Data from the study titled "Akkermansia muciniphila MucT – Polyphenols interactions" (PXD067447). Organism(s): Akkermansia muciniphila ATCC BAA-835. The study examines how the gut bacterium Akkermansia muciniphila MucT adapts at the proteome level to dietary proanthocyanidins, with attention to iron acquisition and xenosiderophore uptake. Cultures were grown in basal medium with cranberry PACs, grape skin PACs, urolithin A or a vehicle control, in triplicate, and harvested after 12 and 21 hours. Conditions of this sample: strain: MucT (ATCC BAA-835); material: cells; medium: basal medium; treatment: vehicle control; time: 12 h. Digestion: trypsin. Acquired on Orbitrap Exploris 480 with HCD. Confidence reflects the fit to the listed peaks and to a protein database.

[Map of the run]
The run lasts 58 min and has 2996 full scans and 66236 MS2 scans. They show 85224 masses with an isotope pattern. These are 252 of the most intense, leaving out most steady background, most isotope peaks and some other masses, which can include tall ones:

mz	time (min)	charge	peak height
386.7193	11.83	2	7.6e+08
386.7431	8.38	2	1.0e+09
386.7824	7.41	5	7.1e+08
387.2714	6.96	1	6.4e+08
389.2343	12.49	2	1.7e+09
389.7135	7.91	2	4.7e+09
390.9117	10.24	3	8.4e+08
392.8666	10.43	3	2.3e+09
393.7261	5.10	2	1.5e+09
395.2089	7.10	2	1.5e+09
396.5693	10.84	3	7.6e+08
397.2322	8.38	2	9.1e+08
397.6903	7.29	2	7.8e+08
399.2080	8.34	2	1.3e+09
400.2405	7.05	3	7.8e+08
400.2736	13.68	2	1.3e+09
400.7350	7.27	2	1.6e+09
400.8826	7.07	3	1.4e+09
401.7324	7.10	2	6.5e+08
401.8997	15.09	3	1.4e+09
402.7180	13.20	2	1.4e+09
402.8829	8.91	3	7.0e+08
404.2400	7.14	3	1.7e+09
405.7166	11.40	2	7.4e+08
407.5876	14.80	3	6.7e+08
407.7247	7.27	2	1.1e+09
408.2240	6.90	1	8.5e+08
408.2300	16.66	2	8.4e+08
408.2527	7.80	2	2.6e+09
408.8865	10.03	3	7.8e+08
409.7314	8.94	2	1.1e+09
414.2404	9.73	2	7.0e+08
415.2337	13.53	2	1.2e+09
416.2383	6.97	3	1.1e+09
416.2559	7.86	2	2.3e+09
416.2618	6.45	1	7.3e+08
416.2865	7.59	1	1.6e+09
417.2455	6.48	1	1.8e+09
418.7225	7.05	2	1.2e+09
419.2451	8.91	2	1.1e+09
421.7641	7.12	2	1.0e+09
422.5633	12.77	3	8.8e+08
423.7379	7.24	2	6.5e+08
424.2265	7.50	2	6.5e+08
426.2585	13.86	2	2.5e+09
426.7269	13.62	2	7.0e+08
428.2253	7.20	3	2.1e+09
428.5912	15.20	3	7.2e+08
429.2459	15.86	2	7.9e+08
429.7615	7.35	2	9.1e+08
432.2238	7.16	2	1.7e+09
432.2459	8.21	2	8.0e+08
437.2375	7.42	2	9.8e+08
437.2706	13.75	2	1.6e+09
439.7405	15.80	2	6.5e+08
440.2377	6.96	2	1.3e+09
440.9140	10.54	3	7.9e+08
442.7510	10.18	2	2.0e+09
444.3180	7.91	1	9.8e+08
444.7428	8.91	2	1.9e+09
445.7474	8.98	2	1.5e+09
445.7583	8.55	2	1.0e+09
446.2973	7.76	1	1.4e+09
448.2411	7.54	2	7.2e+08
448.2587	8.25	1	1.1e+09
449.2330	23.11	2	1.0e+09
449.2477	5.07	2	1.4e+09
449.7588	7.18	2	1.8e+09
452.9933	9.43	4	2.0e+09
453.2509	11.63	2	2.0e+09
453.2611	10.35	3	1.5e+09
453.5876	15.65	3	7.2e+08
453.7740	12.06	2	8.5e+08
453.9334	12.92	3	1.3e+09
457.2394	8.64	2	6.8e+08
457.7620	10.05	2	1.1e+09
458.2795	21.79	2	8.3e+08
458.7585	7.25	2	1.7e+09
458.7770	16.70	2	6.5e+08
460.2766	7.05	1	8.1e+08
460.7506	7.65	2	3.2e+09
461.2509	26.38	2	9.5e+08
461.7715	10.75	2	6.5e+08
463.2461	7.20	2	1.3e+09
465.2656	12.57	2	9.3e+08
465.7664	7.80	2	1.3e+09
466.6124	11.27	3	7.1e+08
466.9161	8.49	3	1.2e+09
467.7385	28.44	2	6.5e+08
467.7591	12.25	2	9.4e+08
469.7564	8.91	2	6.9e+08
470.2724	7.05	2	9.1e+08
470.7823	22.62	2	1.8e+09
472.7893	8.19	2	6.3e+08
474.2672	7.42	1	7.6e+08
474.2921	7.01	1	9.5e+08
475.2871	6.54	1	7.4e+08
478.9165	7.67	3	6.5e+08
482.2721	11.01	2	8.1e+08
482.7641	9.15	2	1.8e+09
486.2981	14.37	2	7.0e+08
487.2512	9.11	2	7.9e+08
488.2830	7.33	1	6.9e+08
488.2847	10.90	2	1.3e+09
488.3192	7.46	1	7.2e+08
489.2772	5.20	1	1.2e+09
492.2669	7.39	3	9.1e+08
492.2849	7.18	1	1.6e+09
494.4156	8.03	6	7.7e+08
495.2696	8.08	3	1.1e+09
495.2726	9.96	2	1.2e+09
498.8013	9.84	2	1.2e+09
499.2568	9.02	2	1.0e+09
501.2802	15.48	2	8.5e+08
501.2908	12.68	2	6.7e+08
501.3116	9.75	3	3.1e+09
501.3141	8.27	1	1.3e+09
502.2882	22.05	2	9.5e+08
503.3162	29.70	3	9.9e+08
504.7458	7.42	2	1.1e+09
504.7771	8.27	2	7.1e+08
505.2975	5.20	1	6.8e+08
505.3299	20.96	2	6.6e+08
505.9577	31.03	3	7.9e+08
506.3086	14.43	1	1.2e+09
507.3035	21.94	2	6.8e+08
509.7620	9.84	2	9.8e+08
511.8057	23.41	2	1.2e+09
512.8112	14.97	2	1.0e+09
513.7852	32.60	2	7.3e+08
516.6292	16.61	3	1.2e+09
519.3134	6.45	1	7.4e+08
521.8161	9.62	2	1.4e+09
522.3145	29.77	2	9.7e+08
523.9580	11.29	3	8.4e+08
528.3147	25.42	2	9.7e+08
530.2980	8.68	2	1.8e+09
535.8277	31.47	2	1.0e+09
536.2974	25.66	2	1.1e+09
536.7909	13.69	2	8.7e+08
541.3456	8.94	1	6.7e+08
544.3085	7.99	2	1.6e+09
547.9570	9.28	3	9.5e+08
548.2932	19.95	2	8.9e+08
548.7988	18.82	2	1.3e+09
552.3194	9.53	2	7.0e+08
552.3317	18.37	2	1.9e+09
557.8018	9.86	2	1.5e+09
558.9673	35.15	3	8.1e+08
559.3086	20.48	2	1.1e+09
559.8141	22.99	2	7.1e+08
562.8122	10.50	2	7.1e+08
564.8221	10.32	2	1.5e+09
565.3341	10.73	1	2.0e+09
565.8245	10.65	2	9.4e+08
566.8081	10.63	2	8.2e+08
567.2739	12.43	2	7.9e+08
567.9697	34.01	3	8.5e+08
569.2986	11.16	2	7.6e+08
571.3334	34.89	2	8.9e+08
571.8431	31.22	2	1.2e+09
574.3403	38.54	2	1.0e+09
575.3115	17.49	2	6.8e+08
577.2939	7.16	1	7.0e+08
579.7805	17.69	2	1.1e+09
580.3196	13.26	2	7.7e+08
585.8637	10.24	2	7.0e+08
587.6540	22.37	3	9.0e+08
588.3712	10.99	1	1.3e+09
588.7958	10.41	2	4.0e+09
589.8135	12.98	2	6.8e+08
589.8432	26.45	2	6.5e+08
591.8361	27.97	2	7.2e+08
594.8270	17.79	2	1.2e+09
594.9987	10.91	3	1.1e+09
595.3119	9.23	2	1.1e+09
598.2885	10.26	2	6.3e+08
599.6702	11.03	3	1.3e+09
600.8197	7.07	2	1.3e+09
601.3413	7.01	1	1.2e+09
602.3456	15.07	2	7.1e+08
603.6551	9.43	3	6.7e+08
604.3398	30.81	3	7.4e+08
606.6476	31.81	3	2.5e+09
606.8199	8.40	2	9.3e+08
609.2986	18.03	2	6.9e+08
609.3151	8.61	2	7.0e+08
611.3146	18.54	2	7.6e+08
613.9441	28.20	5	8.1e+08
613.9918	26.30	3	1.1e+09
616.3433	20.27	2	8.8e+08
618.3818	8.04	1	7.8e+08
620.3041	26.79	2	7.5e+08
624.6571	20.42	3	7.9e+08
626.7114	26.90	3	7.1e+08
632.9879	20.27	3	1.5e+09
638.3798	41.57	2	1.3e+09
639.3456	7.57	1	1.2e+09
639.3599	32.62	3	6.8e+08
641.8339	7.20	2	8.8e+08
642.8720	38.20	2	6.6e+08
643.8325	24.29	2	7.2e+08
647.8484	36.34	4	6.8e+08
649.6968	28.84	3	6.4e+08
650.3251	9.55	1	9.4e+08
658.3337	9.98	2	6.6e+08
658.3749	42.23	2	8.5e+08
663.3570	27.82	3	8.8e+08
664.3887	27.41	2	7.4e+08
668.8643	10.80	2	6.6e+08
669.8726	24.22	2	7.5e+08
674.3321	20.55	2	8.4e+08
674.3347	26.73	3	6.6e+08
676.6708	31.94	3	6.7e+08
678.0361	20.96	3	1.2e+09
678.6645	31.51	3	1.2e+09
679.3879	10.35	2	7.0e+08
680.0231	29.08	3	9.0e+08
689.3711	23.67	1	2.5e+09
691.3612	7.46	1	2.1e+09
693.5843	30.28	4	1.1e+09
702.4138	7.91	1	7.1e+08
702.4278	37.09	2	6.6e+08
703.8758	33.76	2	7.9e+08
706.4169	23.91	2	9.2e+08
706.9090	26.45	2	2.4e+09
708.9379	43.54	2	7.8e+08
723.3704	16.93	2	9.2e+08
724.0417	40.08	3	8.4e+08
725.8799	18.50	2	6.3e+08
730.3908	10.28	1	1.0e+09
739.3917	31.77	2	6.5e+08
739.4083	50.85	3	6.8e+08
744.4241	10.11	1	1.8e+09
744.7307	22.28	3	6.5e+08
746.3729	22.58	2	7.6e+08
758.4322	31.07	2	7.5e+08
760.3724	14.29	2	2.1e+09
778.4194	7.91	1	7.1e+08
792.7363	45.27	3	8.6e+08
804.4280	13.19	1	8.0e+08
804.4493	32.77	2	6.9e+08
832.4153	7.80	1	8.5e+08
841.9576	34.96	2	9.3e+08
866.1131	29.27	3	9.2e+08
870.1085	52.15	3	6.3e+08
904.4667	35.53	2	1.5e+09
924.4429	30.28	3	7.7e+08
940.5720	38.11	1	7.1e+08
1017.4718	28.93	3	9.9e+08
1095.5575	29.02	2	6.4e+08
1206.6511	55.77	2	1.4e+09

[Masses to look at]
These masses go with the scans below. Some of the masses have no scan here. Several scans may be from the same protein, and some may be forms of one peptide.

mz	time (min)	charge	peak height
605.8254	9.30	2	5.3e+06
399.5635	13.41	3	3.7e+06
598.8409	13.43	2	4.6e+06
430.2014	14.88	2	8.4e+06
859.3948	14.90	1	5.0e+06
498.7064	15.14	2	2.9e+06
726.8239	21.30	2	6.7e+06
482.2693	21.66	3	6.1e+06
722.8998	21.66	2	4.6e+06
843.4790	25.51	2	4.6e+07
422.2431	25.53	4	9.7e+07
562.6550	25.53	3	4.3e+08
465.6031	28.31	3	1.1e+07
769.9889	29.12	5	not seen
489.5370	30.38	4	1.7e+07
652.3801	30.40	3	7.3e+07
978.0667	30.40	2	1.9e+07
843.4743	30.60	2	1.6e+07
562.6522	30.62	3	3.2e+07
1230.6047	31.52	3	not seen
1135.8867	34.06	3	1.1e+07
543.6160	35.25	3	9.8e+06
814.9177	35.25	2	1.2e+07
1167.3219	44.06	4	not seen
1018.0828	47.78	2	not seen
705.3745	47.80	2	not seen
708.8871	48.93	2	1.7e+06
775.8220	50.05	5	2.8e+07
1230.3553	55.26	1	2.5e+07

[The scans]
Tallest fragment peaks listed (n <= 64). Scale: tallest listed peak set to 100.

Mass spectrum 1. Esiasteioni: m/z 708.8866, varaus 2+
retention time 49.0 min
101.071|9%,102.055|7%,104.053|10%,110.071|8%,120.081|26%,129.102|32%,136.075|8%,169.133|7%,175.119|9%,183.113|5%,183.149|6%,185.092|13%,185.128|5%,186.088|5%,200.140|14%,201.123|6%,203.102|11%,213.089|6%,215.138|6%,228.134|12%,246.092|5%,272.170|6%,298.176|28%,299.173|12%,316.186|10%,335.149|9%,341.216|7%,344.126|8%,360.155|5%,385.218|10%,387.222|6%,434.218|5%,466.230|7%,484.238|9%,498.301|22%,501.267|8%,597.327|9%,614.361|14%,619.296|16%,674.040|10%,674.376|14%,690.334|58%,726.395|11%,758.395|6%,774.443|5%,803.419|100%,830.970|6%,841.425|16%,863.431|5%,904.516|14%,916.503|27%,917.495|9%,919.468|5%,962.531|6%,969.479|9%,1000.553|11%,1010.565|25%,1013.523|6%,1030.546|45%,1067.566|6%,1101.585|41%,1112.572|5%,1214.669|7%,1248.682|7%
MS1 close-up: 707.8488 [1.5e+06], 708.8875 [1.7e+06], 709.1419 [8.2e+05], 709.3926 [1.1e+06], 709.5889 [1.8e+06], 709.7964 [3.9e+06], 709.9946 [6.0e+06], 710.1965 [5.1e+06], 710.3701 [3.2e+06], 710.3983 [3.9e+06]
Assigned peaks: {"175.119": "y1", "335.149": "y3", "434.218": "y4", "619.296": "y6", "690.334": "y7", "803.419": "y8", "916.503": "y9", "1030.546": "y10", "1101.585": "y11", "1214.669": "y12", "203.102": "b2", "316.186": "b3", "387.222": "b4", "501.267": "b5", "1013.523": "y10-NH3", "185.092": "b2-H2O", "298.176": "b3-H2O", "484.238": "b5-NH3", "597.327": "b6-NH3", "185.128": "internal LA", "186.088": "internal AN", "200.140": "internal NI-CO", "215.138": "internal TL", "228.134": "internal NI", "299.173": "internal LAN", "341.216": "internal NII"}
Peptide: TTLANIIANAVGCR
Match probability: 99%

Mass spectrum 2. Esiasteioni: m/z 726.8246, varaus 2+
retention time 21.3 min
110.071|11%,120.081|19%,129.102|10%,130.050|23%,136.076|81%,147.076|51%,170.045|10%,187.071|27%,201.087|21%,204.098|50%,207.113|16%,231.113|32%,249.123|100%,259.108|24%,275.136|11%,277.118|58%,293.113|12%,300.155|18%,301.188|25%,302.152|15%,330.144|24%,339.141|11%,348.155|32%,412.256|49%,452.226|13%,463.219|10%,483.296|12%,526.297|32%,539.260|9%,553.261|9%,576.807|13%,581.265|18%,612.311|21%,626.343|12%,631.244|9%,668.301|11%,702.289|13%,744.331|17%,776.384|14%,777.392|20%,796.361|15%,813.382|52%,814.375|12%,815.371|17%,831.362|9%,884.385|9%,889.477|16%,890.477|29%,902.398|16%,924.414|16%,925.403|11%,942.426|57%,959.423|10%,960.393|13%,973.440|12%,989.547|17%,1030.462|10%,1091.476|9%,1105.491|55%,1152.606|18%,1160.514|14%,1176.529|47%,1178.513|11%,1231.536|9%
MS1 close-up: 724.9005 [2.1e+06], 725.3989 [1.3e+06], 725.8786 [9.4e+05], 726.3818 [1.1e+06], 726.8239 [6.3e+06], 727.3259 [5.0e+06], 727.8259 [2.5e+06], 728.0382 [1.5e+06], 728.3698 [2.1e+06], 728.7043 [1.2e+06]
Assigned peaks: {"147.076": "y1", "204.098": "y2", "275.136": "y3", "612.311": "y6", "813.382": "y8", "942.426": "y9", "1105.491": "y10", "1176.529": "y11", "277.118": "b2", "348.155": "b3", "1091.476": "b9", "1178.513": "b10", "130.050": "y1-NH3", "187.071": "y2-NH3", "796.361": "y8-NH3", "924.414": "y9-H2O", "925.403": "y9-NH3", "259.108": "b2-H2O", "330.144": "b3-H2O", "960.393": "b8-H2O", "1231.536": "b11-H2O", "249.123": "a2", "293.113": "internal YE", "339.141": "internal SNH", "452.226": "internal SNHL", "110.071": "immonium H", "120.081": "immonium F", "136.076": "immonium Y"}
Peptide: EFAYESNHLSAGQ
Match probability: 99%

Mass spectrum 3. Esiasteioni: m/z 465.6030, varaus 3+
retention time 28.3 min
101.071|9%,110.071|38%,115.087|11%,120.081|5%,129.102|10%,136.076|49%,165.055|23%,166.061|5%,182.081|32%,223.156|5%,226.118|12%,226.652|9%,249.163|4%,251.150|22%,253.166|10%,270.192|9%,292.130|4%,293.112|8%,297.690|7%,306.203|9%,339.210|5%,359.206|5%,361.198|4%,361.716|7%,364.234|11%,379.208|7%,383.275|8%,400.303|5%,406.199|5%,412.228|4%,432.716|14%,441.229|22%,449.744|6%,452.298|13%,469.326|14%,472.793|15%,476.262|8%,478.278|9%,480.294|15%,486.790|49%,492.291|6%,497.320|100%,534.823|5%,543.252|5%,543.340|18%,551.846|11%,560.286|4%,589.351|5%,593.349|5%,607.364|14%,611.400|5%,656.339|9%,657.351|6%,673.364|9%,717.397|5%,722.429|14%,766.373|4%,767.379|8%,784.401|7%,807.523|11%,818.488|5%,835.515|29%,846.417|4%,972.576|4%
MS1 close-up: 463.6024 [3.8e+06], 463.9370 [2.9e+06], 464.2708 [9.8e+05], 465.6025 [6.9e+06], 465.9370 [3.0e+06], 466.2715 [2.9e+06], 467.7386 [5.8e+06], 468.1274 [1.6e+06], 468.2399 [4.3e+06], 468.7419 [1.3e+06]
Assigned peaks: {"182.081": "y1", "560.286": "y4", "673.364": "y5", "449.744": "y7++", "270.192": "b2", "383.275": "b3", "497.320": "b4", "249.163": "b4++", "297.690": "b5++", "722.429": "b6", "361.716": "b6++", "835.515": "b7", "972.576": "b8", "486.790": "b8++", "543.340": "b9++", "607.364": "b10++", "292.130": "y2-H2O", "293.112": "y2-NH3", "406.199": "y3-NH3", "543.252": "y4-NH3", "656.339": "y5-NH3", "784.401": "y6-NH3", "441.229": "y7-NH3++", "253.166": "b2-NH3", "480.294": "b4-NH3", "818.488": "b7-NH3", "478.278": "b8-NH3++", "534.823": "b9-NH3++", "469.326": "a4", "807.523": "a7", "223.156": "internal IH-CO", "226.118": "internal PQ", "251.150": "internal IH", "364.234": "internal IHL", "379.208": "internal QIH", "476.262": "internal PQIH", "492.291": "internal QIHL", "101.071": "immonium Q", "110.071": "immonium H", "136.076": "immonium Y"}
Peptide: LRLNPQIHLQY
Match probability: 99%

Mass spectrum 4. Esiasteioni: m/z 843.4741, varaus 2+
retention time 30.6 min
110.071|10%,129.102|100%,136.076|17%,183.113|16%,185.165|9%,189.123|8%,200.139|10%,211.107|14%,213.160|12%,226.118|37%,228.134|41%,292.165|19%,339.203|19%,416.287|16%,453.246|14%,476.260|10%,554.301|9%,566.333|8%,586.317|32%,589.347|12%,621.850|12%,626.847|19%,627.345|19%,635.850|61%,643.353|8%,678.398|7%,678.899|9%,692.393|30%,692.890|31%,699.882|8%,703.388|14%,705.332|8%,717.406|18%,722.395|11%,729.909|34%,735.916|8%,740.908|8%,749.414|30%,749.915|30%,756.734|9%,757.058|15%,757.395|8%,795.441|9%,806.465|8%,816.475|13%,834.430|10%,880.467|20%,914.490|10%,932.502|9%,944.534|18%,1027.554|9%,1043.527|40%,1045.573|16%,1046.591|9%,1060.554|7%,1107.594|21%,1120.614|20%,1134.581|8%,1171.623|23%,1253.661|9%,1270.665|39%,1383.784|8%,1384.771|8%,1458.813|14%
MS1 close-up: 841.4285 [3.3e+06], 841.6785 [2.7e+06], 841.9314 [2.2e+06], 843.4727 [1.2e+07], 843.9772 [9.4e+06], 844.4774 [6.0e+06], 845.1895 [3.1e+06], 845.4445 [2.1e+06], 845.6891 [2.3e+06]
Assigned peaks: {"189.123": "y2", "416.287": "y4", "1120.614": "y9", "1458.813": "y12", "729.909": "y12++", "228.134": "b2", "453.246": "b4", "566.333": "b5", "703.388": "b6", "816.475": "b7", "944.534": "b8", "1107.594": "b9", "554.301": "b9++", "1270.665": "b10", "699.882": "b11++", "749.414": "b12++", "211.107": "b2-NH3", "740.908": "b12-NH3++", "200.139": "a2", "339.203": "internal PQI", "476.260": "internal PQIH", "589.347": "internal PQIHL", "717.406": "internal PQIHLQ", "110.071": "immonium H", "136.076": "immonium Y", "749.915": "b12++ isotope"}
Peptide: LNPQIHLQYYKVLG
Match probability: 99%

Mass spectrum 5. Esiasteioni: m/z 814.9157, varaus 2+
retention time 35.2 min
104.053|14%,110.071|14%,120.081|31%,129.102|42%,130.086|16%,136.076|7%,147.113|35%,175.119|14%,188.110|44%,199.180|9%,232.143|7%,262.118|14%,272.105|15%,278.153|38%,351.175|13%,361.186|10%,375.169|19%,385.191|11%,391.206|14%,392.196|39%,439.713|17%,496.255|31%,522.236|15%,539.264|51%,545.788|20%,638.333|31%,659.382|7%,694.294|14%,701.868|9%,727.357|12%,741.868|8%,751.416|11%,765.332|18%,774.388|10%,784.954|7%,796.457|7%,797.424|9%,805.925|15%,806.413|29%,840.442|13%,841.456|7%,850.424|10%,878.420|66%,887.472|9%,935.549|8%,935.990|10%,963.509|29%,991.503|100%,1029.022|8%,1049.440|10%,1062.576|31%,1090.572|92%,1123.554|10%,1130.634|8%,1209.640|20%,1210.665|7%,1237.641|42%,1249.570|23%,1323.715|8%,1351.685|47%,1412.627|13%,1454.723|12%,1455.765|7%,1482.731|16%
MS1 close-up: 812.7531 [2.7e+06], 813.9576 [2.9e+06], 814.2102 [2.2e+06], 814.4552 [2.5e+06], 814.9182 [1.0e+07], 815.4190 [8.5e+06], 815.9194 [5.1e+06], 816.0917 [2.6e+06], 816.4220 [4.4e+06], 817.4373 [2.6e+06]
Assigned peaks: {"147.113": "y1", "278.153": "y2", "392.196": "y3", "539.264": "y4", "638.333": "y5", "751.416": "y6", "694.294": "b5", "765.332": "b6", "878.420": "b7", "439.713": "b7++", "991.503": "b8", "496.255": "b8++", "1090.572": "b9", "545.788": "b9++", "1237.641": "b10", "1351.685": "b11", "1482.731": "b12", "741.868": "b12++", "129.102": "y1-H2O", "130.086": "y1-NH3", "375.169": "y3-NH3", "522.236": "y4-NH3", "1209.640": "y10-H2O", "850.424": "a7", "963.509": "a8", "1062.576": "a9", "1454.723": "a12", "262.118": "internal FN", "361.186": "internal VFN", "104.053": "immonium M", "120.081": "immonium F", "136.076": "immonium Y"}
Peptide: MRNYEALIVFNMK
Match probability: 99%

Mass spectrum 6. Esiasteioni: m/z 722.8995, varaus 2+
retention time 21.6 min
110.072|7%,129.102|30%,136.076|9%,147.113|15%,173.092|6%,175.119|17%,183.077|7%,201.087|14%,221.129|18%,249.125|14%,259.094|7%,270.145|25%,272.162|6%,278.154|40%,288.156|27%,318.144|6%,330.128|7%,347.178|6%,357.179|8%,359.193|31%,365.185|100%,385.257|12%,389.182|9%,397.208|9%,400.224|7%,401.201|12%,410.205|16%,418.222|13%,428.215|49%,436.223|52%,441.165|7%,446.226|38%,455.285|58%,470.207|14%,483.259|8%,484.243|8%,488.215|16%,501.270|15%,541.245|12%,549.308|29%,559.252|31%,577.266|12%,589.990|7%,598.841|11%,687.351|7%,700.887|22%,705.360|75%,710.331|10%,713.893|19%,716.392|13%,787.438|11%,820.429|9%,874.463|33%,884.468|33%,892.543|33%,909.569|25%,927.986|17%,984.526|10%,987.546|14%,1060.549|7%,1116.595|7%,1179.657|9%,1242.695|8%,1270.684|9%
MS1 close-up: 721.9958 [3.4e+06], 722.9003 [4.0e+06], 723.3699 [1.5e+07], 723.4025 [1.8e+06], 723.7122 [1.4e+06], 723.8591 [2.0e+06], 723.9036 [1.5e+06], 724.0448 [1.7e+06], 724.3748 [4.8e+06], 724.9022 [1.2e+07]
Assigned peaks: {"175.119": "y1", "385.257": "y3", "909.569": "y8", "455.285": "y8++", "598.841": "y11++", "249.125": "b2", "1060.549": "b10", "1270.684": "b12", "892.543": "y8-NH3", "1179.657": "y11-NH3", "318.144": "b3-H2O", "389.182": "b4-H2O", "221.129": "a2", "1242.695": "a12", "713.893": "precursor-H2O++", "272.162": "internal SAI"}
Peptide: TFSAEPSAIRPIR
Match probability: 65%
Could also be: another sequence or form (35%)

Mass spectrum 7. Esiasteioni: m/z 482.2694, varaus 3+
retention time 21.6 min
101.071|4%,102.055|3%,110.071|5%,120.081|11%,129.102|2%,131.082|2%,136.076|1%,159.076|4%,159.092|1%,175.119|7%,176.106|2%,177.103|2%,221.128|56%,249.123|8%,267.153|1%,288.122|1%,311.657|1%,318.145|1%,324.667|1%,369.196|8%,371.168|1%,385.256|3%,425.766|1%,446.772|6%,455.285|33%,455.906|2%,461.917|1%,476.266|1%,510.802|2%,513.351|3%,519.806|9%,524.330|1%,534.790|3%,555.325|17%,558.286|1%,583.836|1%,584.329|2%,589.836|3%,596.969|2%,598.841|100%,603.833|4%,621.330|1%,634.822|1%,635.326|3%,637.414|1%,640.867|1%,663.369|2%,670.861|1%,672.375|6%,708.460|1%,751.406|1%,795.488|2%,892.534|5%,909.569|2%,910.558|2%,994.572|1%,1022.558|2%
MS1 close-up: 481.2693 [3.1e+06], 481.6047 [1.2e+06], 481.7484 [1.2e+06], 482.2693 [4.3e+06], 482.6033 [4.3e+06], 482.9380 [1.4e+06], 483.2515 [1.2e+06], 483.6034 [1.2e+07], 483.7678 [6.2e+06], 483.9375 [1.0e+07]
Assigned peaks: {"175.119": "y1", "385.256": "y3", "909.569": "y8", "455.285": "y8++", "519.806": "y9++", "555.325": "y10++", "598.841": "y11++", "672.375": "y12++", "249.123": "b2", "524.330": "y4-NH3", "637.414": "y5-NH3", "795.488": "y7-NH3", "892.534": "y8-NH3", "446.772": "y8-NH3++", "510.802": "y9-H2O++", "589.836": "y11-H2O++", "663.369": "y12-H2O++", "318.145": "b3-H2O", "221.128": "a2", "476.266": "precursor-H2O+++", "131.082": "internal SA-CO", "159.076": "internal SA", "102.055": "immonium E", "120.081": "immonium F"}
Peptide: TFSAEPSAIRPIR
Match probability: 99%

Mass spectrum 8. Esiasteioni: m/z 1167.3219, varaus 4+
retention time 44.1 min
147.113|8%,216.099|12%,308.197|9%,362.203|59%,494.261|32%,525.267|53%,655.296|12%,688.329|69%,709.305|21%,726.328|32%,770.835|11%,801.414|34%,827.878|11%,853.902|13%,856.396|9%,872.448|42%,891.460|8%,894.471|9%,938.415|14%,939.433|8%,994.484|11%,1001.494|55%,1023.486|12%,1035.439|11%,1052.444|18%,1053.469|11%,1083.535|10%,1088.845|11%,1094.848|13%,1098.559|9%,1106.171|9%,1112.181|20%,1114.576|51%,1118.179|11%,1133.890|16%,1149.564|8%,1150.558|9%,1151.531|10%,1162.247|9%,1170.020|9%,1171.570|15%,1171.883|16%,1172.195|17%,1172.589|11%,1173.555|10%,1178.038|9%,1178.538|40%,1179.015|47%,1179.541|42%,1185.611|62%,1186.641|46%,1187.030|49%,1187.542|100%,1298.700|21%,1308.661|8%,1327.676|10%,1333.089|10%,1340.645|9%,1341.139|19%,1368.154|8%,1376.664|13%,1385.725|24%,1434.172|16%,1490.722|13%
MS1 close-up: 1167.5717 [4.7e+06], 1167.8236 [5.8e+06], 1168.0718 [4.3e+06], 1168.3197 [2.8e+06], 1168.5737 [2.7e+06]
Assigned peaks: none made
Peptide: none found

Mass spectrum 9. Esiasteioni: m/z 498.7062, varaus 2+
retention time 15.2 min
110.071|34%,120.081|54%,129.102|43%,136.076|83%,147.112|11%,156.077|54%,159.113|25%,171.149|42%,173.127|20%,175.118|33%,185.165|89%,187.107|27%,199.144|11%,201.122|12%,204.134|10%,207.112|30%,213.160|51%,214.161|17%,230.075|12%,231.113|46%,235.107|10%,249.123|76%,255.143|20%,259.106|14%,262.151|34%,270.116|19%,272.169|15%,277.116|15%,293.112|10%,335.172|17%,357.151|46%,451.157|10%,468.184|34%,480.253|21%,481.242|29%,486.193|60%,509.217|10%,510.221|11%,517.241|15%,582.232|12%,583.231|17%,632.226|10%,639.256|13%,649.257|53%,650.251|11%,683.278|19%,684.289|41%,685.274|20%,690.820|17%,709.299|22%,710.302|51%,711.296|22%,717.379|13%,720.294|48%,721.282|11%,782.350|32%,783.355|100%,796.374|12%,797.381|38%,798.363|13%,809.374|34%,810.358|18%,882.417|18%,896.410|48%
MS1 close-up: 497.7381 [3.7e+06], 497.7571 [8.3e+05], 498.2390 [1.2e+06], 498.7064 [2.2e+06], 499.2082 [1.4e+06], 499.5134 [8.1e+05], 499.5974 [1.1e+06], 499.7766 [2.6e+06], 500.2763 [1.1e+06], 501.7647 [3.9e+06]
Relative to scan 2, the neutral mass is about 456.24 Da lighter. Recurring here: that scan's b2. Shifted by that mass: that scan's y6 to 156.077 (y1 here), y8 to 357.151 (y3 here), y9 to 486.193 (y4 here), y10 to 649.257 (y5 here), y11 to 720.294 (y6 here).
Assigned peaks: {"156.077": "y1", "270.116": "y2", "357.151": "y3", "486.193": "y4", "649.257": "y5", "720.294": "y6", "277.116": "b2", "468.184": "y4-H2O", "632.226": "y5-NH3", "259.106": "b2-H2O", "249.123": "a2", "110.071": "immonium H", "120.081": "immonium F", "136.076": "immonium Y"}
Peptide: EFAYESNH
Match probability: 99%

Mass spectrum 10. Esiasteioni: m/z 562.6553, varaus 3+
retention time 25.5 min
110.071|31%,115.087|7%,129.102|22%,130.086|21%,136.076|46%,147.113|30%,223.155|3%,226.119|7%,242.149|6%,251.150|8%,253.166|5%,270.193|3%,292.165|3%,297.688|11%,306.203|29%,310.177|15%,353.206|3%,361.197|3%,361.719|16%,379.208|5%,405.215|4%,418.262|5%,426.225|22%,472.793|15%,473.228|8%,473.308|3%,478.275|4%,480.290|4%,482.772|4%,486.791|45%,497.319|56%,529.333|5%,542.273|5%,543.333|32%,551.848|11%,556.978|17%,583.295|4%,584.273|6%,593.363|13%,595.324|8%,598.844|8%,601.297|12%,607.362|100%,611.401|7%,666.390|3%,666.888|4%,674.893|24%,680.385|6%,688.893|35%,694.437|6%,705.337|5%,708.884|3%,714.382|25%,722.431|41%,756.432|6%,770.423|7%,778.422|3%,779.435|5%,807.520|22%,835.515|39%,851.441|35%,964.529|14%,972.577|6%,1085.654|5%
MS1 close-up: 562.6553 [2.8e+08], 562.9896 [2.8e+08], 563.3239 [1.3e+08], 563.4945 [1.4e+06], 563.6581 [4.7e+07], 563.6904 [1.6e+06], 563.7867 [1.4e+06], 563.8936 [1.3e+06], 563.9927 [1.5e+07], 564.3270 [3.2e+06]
Relative to scan 3, this peptide measures about 291.16 Da heavier. Shared peaks include that scan's b5++, b6, b6++, b7, b8, b8++, b9++ and b10++. Shifted by that mass, divided by the ion's charge: that scan's y4 to 851.441 (y6 here), y5 to 964.529 (y7 here), y7++ to 595.324 (y9++ here).
Assigned peaks: {"147.113": "y1", "310.177": "y2", "601.297": "y4", "714.382": "y5", "851.441": "y6", "426.225": "y6++", "964.529": "y7", "482.772": "y7++", "595.324": "y9++", "708.884": "y11++", "270.193": "b2", "497.319": "b4", "297.688": "b5++", "722.431": "b6", "361.719": "b6++", "835.515": "b7", "418.262": "b7++", "972.577": "b8", "486.791": "b8++", "1085.654": "b9", "543.333": "b9++", "607.362": "b10++", "688.893": "b11++", "770.423": "b12++", "129.102": "y1-H2O", "130.086": "y1-NH3", "292.165": "y2-H2O", "584.273": "y4-NH3", "778.422": "y12-NH3++", "253.166": "b2-NH3", "480.290": "b4-NH3", "353.206": "b6-NH3++", "478.275": "b8-NH3++", "598.844": "b10-NH3++", "680.385": "b11-NH3++", "694.437": "a6", "807.520": "a7", "556.978": "precursor-NH3+++", "223.155": "internal IH-CO", "226.119": "internal PQ", "242.149": "internal QI", "251.150": "internal IH", "379.208": "internal QIH", "405.215": "internal LQY", "542.273": "internal HLQY", "110.071": "immonium H", "136.076": "immonium Y"}
Peptide: LRLNPQIHLQYYK
Match probability: 99%

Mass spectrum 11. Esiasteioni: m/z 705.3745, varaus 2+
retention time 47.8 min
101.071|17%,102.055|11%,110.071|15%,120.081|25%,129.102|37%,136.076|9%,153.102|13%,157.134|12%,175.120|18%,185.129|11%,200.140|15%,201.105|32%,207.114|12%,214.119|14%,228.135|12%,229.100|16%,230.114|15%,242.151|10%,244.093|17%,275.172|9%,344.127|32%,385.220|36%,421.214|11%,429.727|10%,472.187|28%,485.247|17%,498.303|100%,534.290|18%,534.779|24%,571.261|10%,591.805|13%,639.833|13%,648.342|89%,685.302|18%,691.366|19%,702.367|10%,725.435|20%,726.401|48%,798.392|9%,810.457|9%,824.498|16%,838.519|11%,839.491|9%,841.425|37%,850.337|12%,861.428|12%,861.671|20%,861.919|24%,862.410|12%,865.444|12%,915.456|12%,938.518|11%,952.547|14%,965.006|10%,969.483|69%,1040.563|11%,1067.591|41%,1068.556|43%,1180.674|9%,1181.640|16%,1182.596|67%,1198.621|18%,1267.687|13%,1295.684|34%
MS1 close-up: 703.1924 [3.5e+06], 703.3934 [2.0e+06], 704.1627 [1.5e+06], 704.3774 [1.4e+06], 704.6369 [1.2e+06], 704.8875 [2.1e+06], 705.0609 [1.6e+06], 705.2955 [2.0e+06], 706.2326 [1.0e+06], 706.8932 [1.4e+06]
Assigned peaks: none made
Peptide: no peptide assigned

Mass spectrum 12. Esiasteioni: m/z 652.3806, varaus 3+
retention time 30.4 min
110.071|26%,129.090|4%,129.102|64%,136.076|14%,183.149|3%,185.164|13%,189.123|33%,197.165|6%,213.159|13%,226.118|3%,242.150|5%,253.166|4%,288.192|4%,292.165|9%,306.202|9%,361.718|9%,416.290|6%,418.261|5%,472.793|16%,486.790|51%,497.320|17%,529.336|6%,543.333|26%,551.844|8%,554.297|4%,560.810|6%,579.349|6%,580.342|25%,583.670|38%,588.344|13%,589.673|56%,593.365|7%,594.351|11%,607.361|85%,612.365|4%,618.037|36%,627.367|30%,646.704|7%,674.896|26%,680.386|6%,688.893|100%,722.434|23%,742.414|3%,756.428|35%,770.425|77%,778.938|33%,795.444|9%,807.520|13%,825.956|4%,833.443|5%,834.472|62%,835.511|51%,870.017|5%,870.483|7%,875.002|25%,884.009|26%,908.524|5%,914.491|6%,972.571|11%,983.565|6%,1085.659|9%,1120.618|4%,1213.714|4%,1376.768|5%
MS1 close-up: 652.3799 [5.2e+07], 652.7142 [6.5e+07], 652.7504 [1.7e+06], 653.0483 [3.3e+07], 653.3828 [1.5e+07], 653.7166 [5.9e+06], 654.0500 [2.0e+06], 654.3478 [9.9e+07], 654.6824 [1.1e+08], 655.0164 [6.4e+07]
Relative to scan 10, this peptide measures about 269.18 Da heavier. The peaks in common include scan 10's b7++, b8, b8++, b9, b9++, b10++, b11++ and b12++. Shifted by that mass, divided by the ion's charge: that scan's y1 to 416.290 (y4 here), y2 to 579.349 (y5 here), y5 to 983.565 (y8 here), y6 to 1120.618 (y9 here), y6++ to 560.810 (y9++ here).
Assigned peaks: {"189.123": "y2", "288.192": "y3", "416.290": "y4", "579.349": "y5", "742.414": "y6", "983.565": "y8", "1120.618": "y9", "560.810": "y9++", "497.320": "b4", "722.434": "b6", "361.718": "b6++", "835.511": "b7", "418.261": "b7++", "972.571": "b8", "486.790": "b8++", "1085.659": "b9", "543.333": "b9++", "1213.714": "b10", "607.361": "b10++", "1376.768": "b11", "688.893": "b11++", "770.425": "b12++", "834.472": "b13++", "884.009": "b14++", "253.166": "b2-NH3", "680.386": "b11-NH3++", "825.956": "b13-NH3++", "875.002": "b14-H2O++", "807.520": "a7", "646.704": "precursor-NH3+++", "185.164": "internal VL-CO", "213.159": "internal VL", "226.118": "internal PQ", "242.150": "internal QI", "292.165": "internal YK", "554.297": "internal YYKV", "110.071": "immonium H", "136.076": "immonium Y"}
Peptide: LRLNPQIHLQYYKVLG
Match probability: 99%

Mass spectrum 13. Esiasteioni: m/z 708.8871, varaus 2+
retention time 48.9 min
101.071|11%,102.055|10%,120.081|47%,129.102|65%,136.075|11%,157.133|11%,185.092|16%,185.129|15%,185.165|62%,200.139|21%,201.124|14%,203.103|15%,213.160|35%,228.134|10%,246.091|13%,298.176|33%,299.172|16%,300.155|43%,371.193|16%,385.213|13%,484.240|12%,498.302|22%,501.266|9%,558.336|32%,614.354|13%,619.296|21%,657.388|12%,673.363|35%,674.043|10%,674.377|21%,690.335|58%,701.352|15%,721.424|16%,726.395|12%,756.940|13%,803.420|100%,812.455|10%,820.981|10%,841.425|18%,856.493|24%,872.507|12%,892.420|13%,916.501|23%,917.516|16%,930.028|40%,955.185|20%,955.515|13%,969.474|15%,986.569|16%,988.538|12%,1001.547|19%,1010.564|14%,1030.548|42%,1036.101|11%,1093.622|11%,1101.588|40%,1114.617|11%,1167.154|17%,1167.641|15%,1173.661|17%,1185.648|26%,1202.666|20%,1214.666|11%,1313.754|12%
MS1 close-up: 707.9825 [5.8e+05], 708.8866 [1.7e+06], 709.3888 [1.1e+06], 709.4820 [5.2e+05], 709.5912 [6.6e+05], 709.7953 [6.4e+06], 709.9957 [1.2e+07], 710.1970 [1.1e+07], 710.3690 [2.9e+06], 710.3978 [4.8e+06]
The same precursor as scan 1 and at about the same time. Shared peaks include that scan's b5, y6, y7, y8, y9, y10, y11 and y12.
Assigned peaks: {"619.296": "y6", "690.335": "y7", "803.420": "y8", "916.501": "y9", "1030.548": "y10", "1101.588": "y11", "1214.666": "y12", "203.103": "b2", "501.266": "b5", "614.354": "b6", "185.092": "b2-H2O", "298.176": "b3-H2O", "484.240": "b5-NH3", "228.134": "internal AVG", "299.172": "internal LAN"}
Peptide: TTLANIIANAVGCR
Match probability: 99%

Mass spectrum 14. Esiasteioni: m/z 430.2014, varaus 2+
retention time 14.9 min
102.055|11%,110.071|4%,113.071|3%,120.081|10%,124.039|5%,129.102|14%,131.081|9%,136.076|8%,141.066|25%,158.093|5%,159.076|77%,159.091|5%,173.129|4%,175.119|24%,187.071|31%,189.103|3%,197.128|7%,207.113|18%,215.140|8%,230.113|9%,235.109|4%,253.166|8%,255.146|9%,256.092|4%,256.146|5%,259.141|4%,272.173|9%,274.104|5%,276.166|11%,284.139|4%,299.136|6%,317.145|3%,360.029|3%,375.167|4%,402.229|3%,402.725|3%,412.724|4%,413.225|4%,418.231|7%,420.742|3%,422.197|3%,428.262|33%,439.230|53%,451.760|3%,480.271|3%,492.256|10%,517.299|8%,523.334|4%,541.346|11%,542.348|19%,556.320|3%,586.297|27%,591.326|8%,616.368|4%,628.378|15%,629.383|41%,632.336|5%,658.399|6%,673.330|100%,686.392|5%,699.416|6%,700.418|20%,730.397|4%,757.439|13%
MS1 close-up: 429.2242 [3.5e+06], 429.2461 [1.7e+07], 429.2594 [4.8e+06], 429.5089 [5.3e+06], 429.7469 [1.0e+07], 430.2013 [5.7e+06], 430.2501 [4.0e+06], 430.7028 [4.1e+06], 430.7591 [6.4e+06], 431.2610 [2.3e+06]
Assigned peaks: {"175.119": "y1", "276.166": "y2", "439.230": "y3", "586.297": "y4", "673.330": "y5", "187.071": "b2", "274.104": "b3", "158.093": "y1-NH3", "259.141": "y2-NH3", "256.092": "b3-H2O", "159.076": "a2", "207.113": "internal SF-CO", "235.109": "internal SF", "102.055": "immonium E", "120.081": "immonium F", "136.076": "immonium Y"}
Peptide: GESFYTR
Match probability: 99%
Likely interfering peptide: TGASLGVPR/2 at m/z 429.25, with b3 230.113, y2 272.173, b4 317.145, y4 428.262, y5 541.346, y6 628.378, y7 699.416

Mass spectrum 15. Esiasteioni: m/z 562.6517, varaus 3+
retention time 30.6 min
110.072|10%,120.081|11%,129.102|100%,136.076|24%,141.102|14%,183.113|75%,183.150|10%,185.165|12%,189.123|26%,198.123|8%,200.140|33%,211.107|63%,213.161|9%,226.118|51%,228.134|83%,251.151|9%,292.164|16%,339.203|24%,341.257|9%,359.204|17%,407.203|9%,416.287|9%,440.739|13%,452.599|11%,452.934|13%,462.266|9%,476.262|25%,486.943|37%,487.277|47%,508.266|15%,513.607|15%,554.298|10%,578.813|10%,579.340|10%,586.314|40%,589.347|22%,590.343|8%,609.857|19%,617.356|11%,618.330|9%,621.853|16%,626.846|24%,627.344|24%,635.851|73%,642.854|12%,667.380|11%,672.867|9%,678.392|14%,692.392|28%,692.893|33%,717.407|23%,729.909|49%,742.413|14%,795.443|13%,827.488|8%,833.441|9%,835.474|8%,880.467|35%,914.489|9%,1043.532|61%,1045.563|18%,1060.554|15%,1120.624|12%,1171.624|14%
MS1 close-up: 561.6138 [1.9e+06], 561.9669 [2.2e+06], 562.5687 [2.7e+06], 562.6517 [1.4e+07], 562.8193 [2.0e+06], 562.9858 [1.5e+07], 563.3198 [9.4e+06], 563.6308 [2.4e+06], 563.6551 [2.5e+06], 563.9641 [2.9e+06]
Same neutral mass as scan 4, in a different charge state and at about the same time. Shared peaks include that scan's b2, b9++, y2, y4, y9 and y12++.
Assigned peaks: {"189.123": "y2", "416.287": "y4", "742.413": "y6", "1120.624": "y9", "617.356": "y10++", "729.909": "y12++", "486.943": "y12+++", "228.134": "b2", "554.298": "b9++", "672.867": "y11-NH3++", "211.107": "b2-NH3", "200.140": "a2", "339.203": "internal PQI", "341.257": "internal KVL", "476.262": "internal PQIH", "589.347": "internal PQIHL", "717.407": "internal PQIHLQ", "110.072": "immonium H", "136.076": "immonium Y", "487.277": "y12+++ isotope"}
Peptide: LNPQIHLQYYKVLG
Match probability: 99%

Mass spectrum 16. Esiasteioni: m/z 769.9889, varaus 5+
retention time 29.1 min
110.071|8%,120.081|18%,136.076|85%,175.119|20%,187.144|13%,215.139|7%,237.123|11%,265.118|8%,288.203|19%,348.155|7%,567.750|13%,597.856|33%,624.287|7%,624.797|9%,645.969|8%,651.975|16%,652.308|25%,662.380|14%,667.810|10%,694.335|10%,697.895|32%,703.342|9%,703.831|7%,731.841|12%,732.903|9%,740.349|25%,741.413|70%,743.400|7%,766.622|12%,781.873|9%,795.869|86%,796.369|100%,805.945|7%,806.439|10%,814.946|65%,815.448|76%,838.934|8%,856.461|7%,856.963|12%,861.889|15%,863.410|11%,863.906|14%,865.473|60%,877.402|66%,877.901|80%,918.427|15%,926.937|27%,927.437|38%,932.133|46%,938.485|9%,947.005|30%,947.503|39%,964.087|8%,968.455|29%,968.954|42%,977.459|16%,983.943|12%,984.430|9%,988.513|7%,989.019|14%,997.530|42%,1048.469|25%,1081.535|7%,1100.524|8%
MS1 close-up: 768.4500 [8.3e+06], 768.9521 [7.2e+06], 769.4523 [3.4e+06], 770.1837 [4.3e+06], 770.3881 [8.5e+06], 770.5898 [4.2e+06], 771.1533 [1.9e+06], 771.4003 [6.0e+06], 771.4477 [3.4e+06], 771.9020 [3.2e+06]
Assigned peaks: {"175.119": "y1", "597.856": "y10++", "662.380": "y11++", "697.895": "y12++", "741.413": "y13++", "814.946": "y14++", "865.473": "y15++", "947.005": "y16++", "997.530": "y17++", "988.513": "y26+++", "796.369": "b6", "567.750": "b9++", "624.287": "b10++", "667.810": "b11++", "731.841": "b13++", "795.869": "b14++", "877.402": "b15++", "926.937": "b16++", "977.459": "b17++", "651.975": "b17+++", "732.903": "y13-NH3++", "805.945": "y14-H2O++", "806.439": "y14-NH3++", "856.461": "y15-H2O++", "856.963": "y15-NH3++", "938.485": "y16-NH3++", "989.019": "y17-NH3++", "918.427": "b16-NH3++", "968.455": "b17-H2O++", "968.954": "b17-NH3++", "1100.524": "b19-H2O++", "237.123": "internal TY-CO", "265.118": "internal TY", "348.155": "internal EFA", "110.071": "immonium H", "120.081": "immonium F", "136.076": "immonium Y", "652.308": "b17+++ isotope", "815.448": "y14++ isotope", "877.901": "b15++ isotope", "927.437": "b16++ isotope", "947.503": "y16++ isotope"}
Peptide: REFAYESNHLSAGQYVTYTFSAEPSAIRPIRER
Match probability: 99%

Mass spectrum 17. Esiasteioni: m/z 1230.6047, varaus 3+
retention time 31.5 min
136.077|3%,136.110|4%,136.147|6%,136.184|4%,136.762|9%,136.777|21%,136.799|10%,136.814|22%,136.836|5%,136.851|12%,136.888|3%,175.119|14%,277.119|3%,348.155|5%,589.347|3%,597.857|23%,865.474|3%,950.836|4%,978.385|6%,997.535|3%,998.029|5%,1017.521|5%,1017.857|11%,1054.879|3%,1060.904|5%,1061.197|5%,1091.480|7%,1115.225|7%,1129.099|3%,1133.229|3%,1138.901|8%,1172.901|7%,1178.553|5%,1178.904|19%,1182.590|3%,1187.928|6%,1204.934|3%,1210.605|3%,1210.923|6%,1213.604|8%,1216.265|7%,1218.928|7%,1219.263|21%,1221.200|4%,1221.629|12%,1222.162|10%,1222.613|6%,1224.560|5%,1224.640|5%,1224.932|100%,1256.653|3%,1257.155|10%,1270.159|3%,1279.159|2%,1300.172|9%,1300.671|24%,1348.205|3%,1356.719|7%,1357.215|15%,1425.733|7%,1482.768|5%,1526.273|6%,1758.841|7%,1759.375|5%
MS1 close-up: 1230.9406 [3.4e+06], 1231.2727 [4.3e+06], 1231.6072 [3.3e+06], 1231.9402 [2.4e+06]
Against scan 16, the neutral mass is about 156.12 Da lighter. The peaks in common include that scan's y1, y10++, y15++ and y17++.
Assigned peaks: {"175.119": "y1", "597.857": "y10++", "865.474": "y15++", "997.535": "y17++", "1256.653": "y22++", "1300.172": "y23++", "1356.719": "y24++", "277.119": "b2", "348.155": "b3", "978.385": "b8", "1091.480": "b9", "589.347": "y10-NH3++", "1348.205": "y24-NH3++", "1224.932": "precursor-NH3+++", "136.077": "immonium Y", "998.029": "y17++ isotope", "1300.671": "y23++ isotope", "1357.215": "y24++ isotope"}
Peptide: EFAYESNHLSAGQYVTYTFSAEPSAIRPIRER
Match probability: 90%

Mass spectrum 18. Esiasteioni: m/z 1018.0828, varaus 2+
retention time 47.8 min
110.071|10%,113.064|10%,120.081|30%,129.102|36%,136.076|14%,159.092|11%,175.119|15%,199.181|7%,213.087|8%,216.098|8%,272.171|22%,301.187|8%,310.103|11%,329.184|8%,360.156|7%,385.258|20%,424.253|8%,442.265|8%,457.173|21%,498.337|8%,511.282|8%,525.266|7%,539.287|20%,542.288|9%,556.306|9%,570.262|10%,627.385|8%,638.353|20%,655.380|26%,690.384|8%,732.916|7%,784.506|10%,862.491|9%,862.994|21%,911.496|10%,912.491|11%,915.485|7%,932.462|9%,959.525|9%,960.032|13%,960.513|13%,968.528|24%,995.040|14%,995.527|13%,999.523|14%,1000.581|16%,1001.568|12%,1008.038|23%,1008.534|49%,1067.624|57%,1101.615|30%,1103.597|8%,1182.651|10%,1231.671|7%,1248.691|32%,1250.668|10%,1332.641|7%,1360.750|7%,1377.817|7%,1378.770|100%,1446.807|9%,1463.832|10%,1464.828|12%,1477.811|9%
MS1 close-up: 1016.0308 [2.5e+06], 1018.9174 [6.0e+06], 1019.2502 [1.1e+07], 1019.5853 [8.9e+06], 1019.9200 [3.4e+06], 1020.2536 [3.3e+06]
Assigned peaks: {"175.119": "y1", "784.506": "y7", "1067.624": "y10", "1182.651": "y11", "1378.770": "y13", "216.098": "b3", "329.184": "b4", "442.265": "b5", "556.306": "b6", "655.380": "b7", "1360.750": "y13-H2O", "424.253": "b5-H2O", "539.287": "b6-NH3", "638.353": "b7-NH3", "301.187": "a4", "627.385": "a7"}
Peptide: SAGLLNVPVDPEGALQIALR as its M+2 isotope
Match probability: 90%

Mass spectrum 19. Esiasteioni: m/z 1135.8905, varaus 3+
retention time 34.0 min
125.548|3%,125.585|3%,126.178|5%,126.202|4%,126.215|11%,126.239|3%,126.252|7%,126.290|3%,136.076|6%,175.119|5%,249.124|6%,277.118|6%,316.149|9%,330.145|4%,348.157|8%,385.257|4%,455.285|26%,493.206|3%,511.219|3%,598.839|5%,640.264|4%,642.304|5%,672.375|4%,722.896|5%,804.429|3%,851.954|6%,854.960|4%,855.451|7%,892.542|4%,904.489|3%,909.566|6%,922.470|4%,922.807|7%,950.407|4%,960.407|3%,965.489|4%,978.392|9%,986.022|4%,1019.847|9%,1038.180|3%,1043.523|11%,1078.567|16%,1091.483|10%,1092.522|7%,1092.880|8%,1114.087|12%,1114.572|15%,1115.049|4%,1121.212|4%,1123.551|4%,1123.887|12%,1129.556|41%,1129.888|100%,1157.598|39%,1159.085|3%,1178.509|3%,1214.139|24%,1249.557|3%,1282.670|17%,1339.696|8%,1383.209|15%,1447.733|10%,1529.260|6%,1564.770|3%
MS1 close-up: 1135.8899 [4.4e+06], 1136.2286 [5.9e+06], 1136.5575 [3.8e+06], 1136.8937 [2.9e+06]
Assigned peaks: {"175.119": "y1", "385.257": "y3", "909.566": "y8", "455.285": "y8++", "598.839": "y11++", "672.375": "y12++", "722.896": "y13++", "804.429": "y14++", "854.960": "y15++", "904.489": "y16++", "986.022": "y17++", "1078.567": "y19++", "1114.087": "y20++", "1157.598": "y21++", "1214.139": "y22++", "1282.670": "y23++", "1339.696": "y24++", "1383.209": "y25++", "1447.733": "y26++", "1529.260": "y27++", "1019.847": "y27+++", "1564.770": "y28++", "1043.523": "y28+++", "277.118": "b2", "348.157": "b3", "511.219": "b4", "640.264": "b5", "978.392": "b8", "1091.483": "b9", "1178.509": "b10", "1249.557": "b11", "892.542": "y8-NH3", "330.145": "b3-H2O", "493.206": "b4-H2O", "249.124": "a2", "950.407": "a8", "1129.556": "precursor-H2O+++", "1129.888": "precursor-NH3+++", "136.076": "immonium Y"}
Peptide: EFAYESNHLSAGQYVTYTFSAEPSAIRPIR as its M+1 isotope
Match probability: 99%

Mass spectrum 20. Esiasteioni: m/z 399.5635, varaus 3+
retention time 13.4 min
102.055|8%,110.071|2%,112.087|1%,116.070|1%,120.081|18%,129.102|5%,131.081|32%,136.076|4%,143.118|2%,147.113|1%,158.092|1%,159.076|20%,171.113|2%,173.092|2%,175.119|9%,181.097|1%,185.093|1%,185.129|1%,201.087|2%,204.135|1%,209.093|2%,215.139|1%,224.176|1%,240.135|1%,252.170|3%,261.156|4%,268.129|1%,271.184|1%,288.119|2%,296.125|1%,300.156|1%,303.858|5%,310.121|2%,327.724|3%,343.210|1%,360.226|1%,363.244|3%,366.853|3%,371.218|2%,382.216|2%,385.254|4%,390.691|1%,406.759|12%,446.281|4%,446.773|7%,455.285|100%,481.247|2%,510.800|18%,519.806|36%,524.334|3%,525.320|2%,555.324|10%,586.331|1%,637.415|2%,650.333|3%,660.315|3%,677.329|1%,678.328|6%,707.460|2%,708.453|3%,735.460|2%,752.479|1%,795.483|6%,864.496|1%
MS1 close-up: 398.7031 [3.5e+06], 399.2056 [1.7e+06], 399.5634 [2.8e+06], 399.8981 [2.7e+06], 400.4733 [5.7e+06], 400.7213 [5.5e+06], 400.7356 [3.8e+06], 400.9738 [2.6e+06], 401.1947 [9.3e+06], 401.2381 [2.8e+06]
Against scan 7, the neutral mass is about 248.12 Da lighter. Recurring here: scan 7's y1, y3, y8++, y9++ and y10++.
Assigned peaks: {"175.119": "y1", "385.254": "y3", "271.184": "y4++", "327.724": "y5++", "363.244": "y6++", "406.759": "y7++", "455.285": "y8++", "303.858": "y8+++", "519.806": "y9++", "555.324": "y10++", "159.076": "b2", "288.119": "b3", "158.092": "y1-NH3", "524.334": "y4-NH3", "637.415": "y5-NH3", "708.453": "y6-NH3", "795.483": "y7-NH3", "446.281": "y8-H2O++", "446.773": "y8-NH3++", "510.800": "y9-H2O++", "131.081": "a2", "173.092": "internal AE-CO", "185.093": "internal PS", "185.129": "internal AI", "201.087": "internal AE", "102.055": "immonium E", "112.087": "immonium R-NH3"}
Peptide: SAEPSAIRPIR
Match probability: 99%

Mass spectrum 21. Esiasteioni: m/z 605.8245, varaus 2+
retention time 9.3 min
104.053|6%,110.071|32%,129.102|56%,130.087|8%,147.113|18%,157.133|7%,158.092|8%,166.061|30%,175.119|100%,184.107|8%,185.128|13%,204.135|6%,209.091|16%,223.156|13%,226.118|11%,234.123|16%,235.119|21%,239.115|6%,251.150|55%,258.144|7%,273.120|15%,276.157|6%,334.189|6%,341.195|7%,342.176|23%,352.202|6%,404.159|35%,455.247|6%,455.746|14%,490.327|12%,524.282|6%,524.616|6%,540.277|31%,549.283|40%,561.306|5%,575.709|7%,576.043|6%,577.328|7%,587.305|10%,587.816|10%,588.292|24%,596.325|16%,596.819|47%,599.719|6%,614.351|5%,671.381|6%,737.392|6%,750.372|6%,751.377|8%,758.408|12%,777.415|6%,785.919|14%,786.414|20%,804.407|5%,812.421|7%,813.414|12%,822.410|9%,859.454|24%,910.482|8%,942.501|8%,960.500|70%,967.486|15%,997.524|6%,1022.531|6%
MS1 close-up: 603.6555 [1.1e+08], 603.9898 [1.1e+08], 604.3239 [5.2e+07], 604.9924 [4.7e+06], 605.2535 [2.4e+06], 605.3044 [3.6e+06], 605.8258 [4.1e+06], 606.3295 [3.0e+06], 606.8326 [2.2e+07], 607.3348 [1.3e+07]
Assigned peaks: {"147.113": "y1", "276.157": "y2", "614.351": "y5", "671.381": "y6", "758.408": "y7", "859.454": "y8", "960.500": "y9", "549.283": "y10++", "251.150": "b2", "352.202": "b3", "540.277": "b5", "822.410": "b8", "129.102": "y1-H2O", "130.087": "y1-NH3", "258.144": "y2-H2O", "942.501": "y9-H2O", "334.189": "b3-H2O", "804.407": "b8-H2O", "223.156": "a2", "596.819": "precursor-H2O++", "110.071": "immonium H"}
Peptide: IHTTSGPQIEK
Match probability: 99%

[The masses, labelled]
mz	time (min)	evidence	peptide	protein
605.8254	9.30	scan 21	IHTTSGPQIEK	ruvB
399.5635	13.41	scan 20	SAEPSAIRPIR	rpsF
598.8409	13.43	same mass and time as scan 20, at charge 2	SAEPSAIRPIR	rpsF
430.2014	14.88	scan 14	GESFYTR	ruvB
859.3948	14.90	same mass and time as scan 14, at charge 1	GESFYTR	ruvB
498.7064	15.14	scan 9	EFAYESNH	rpsF
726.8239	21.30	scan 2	EFAYESNHLSAGQ	rpsF
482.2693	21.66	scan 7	TFSAEPSAIRPIR	rpsF
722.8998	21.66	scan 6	TFSAEPSAIRPIR (uncertain)	rpsF, if the peptide is right
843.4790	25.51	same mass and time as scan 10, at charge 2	LRLNPQIHLQYYK	rpsF
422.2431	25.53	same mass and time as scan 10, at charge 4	LRLNPQIHLQYYK	rpsF
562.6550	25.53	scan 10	LRLNPQIHLQYYK	rpsF
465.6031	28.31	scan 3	LRLNPQIHLQY	rpsF
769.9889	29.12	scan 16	REFAYESNHLSAGQYVTYTFSAEPSAIRPIRER	rpsF
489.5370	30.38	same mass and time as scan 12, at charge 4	LRLNPQIHLQYYKVLG	rpsF
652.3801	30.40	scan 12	LRLNPQIHLQYYKVLG	rpsF
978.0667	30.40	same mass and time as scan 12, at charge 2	LRLNPQIHLQYYKVLG	rpsF
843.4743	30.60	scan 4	LNPQIHLQYYKVLG	rpsF
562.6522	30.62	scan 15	LNPQIHLQYYKVLG	rpsF
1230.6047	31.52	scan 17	EFAYESNHLSAGQYVTYTFSAEPSAIRPIRER	rpsF
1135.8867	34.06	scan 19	EFAYESNHLSAGQYVTYTFSAEPSAIRPIR as its M+1 isotope	rpsF
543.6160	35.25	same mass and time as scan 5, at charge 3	MRNYEALIVFNMK	rpsF
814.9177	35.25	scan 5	MRNYEALIVFNMK	rpsF
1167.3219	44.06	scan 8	unknown	-
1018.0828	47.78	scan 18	SAGLLNVPVDPEGALQIALR as its M+2 isotope	ruvB
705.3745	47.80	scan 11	unknown	-
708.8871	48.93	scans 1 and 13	TTLANIIANAVGCR	ruvB
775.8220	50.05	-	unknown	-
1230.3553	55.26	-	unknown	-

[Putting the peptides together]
- Scans 1, 13, 14, 18 and 21: 4 peptides of Holliday junction branch migration complex subunit RuvB (ruvB, B2UPI9). These scans cover residues 2-8, 67-91 and 194-213 of its 339 residues.
- Scans 2, 3, 4, 5, 7, 9, 10, 12, 15, 16, 17, 19 and 20: 12 peptides of Small ribosomal subunit protein bS6 (rpsF, B2UL25). These scans cover residues 1-13 and 46-94 of its 94 residues. Scan 6 may belong here too.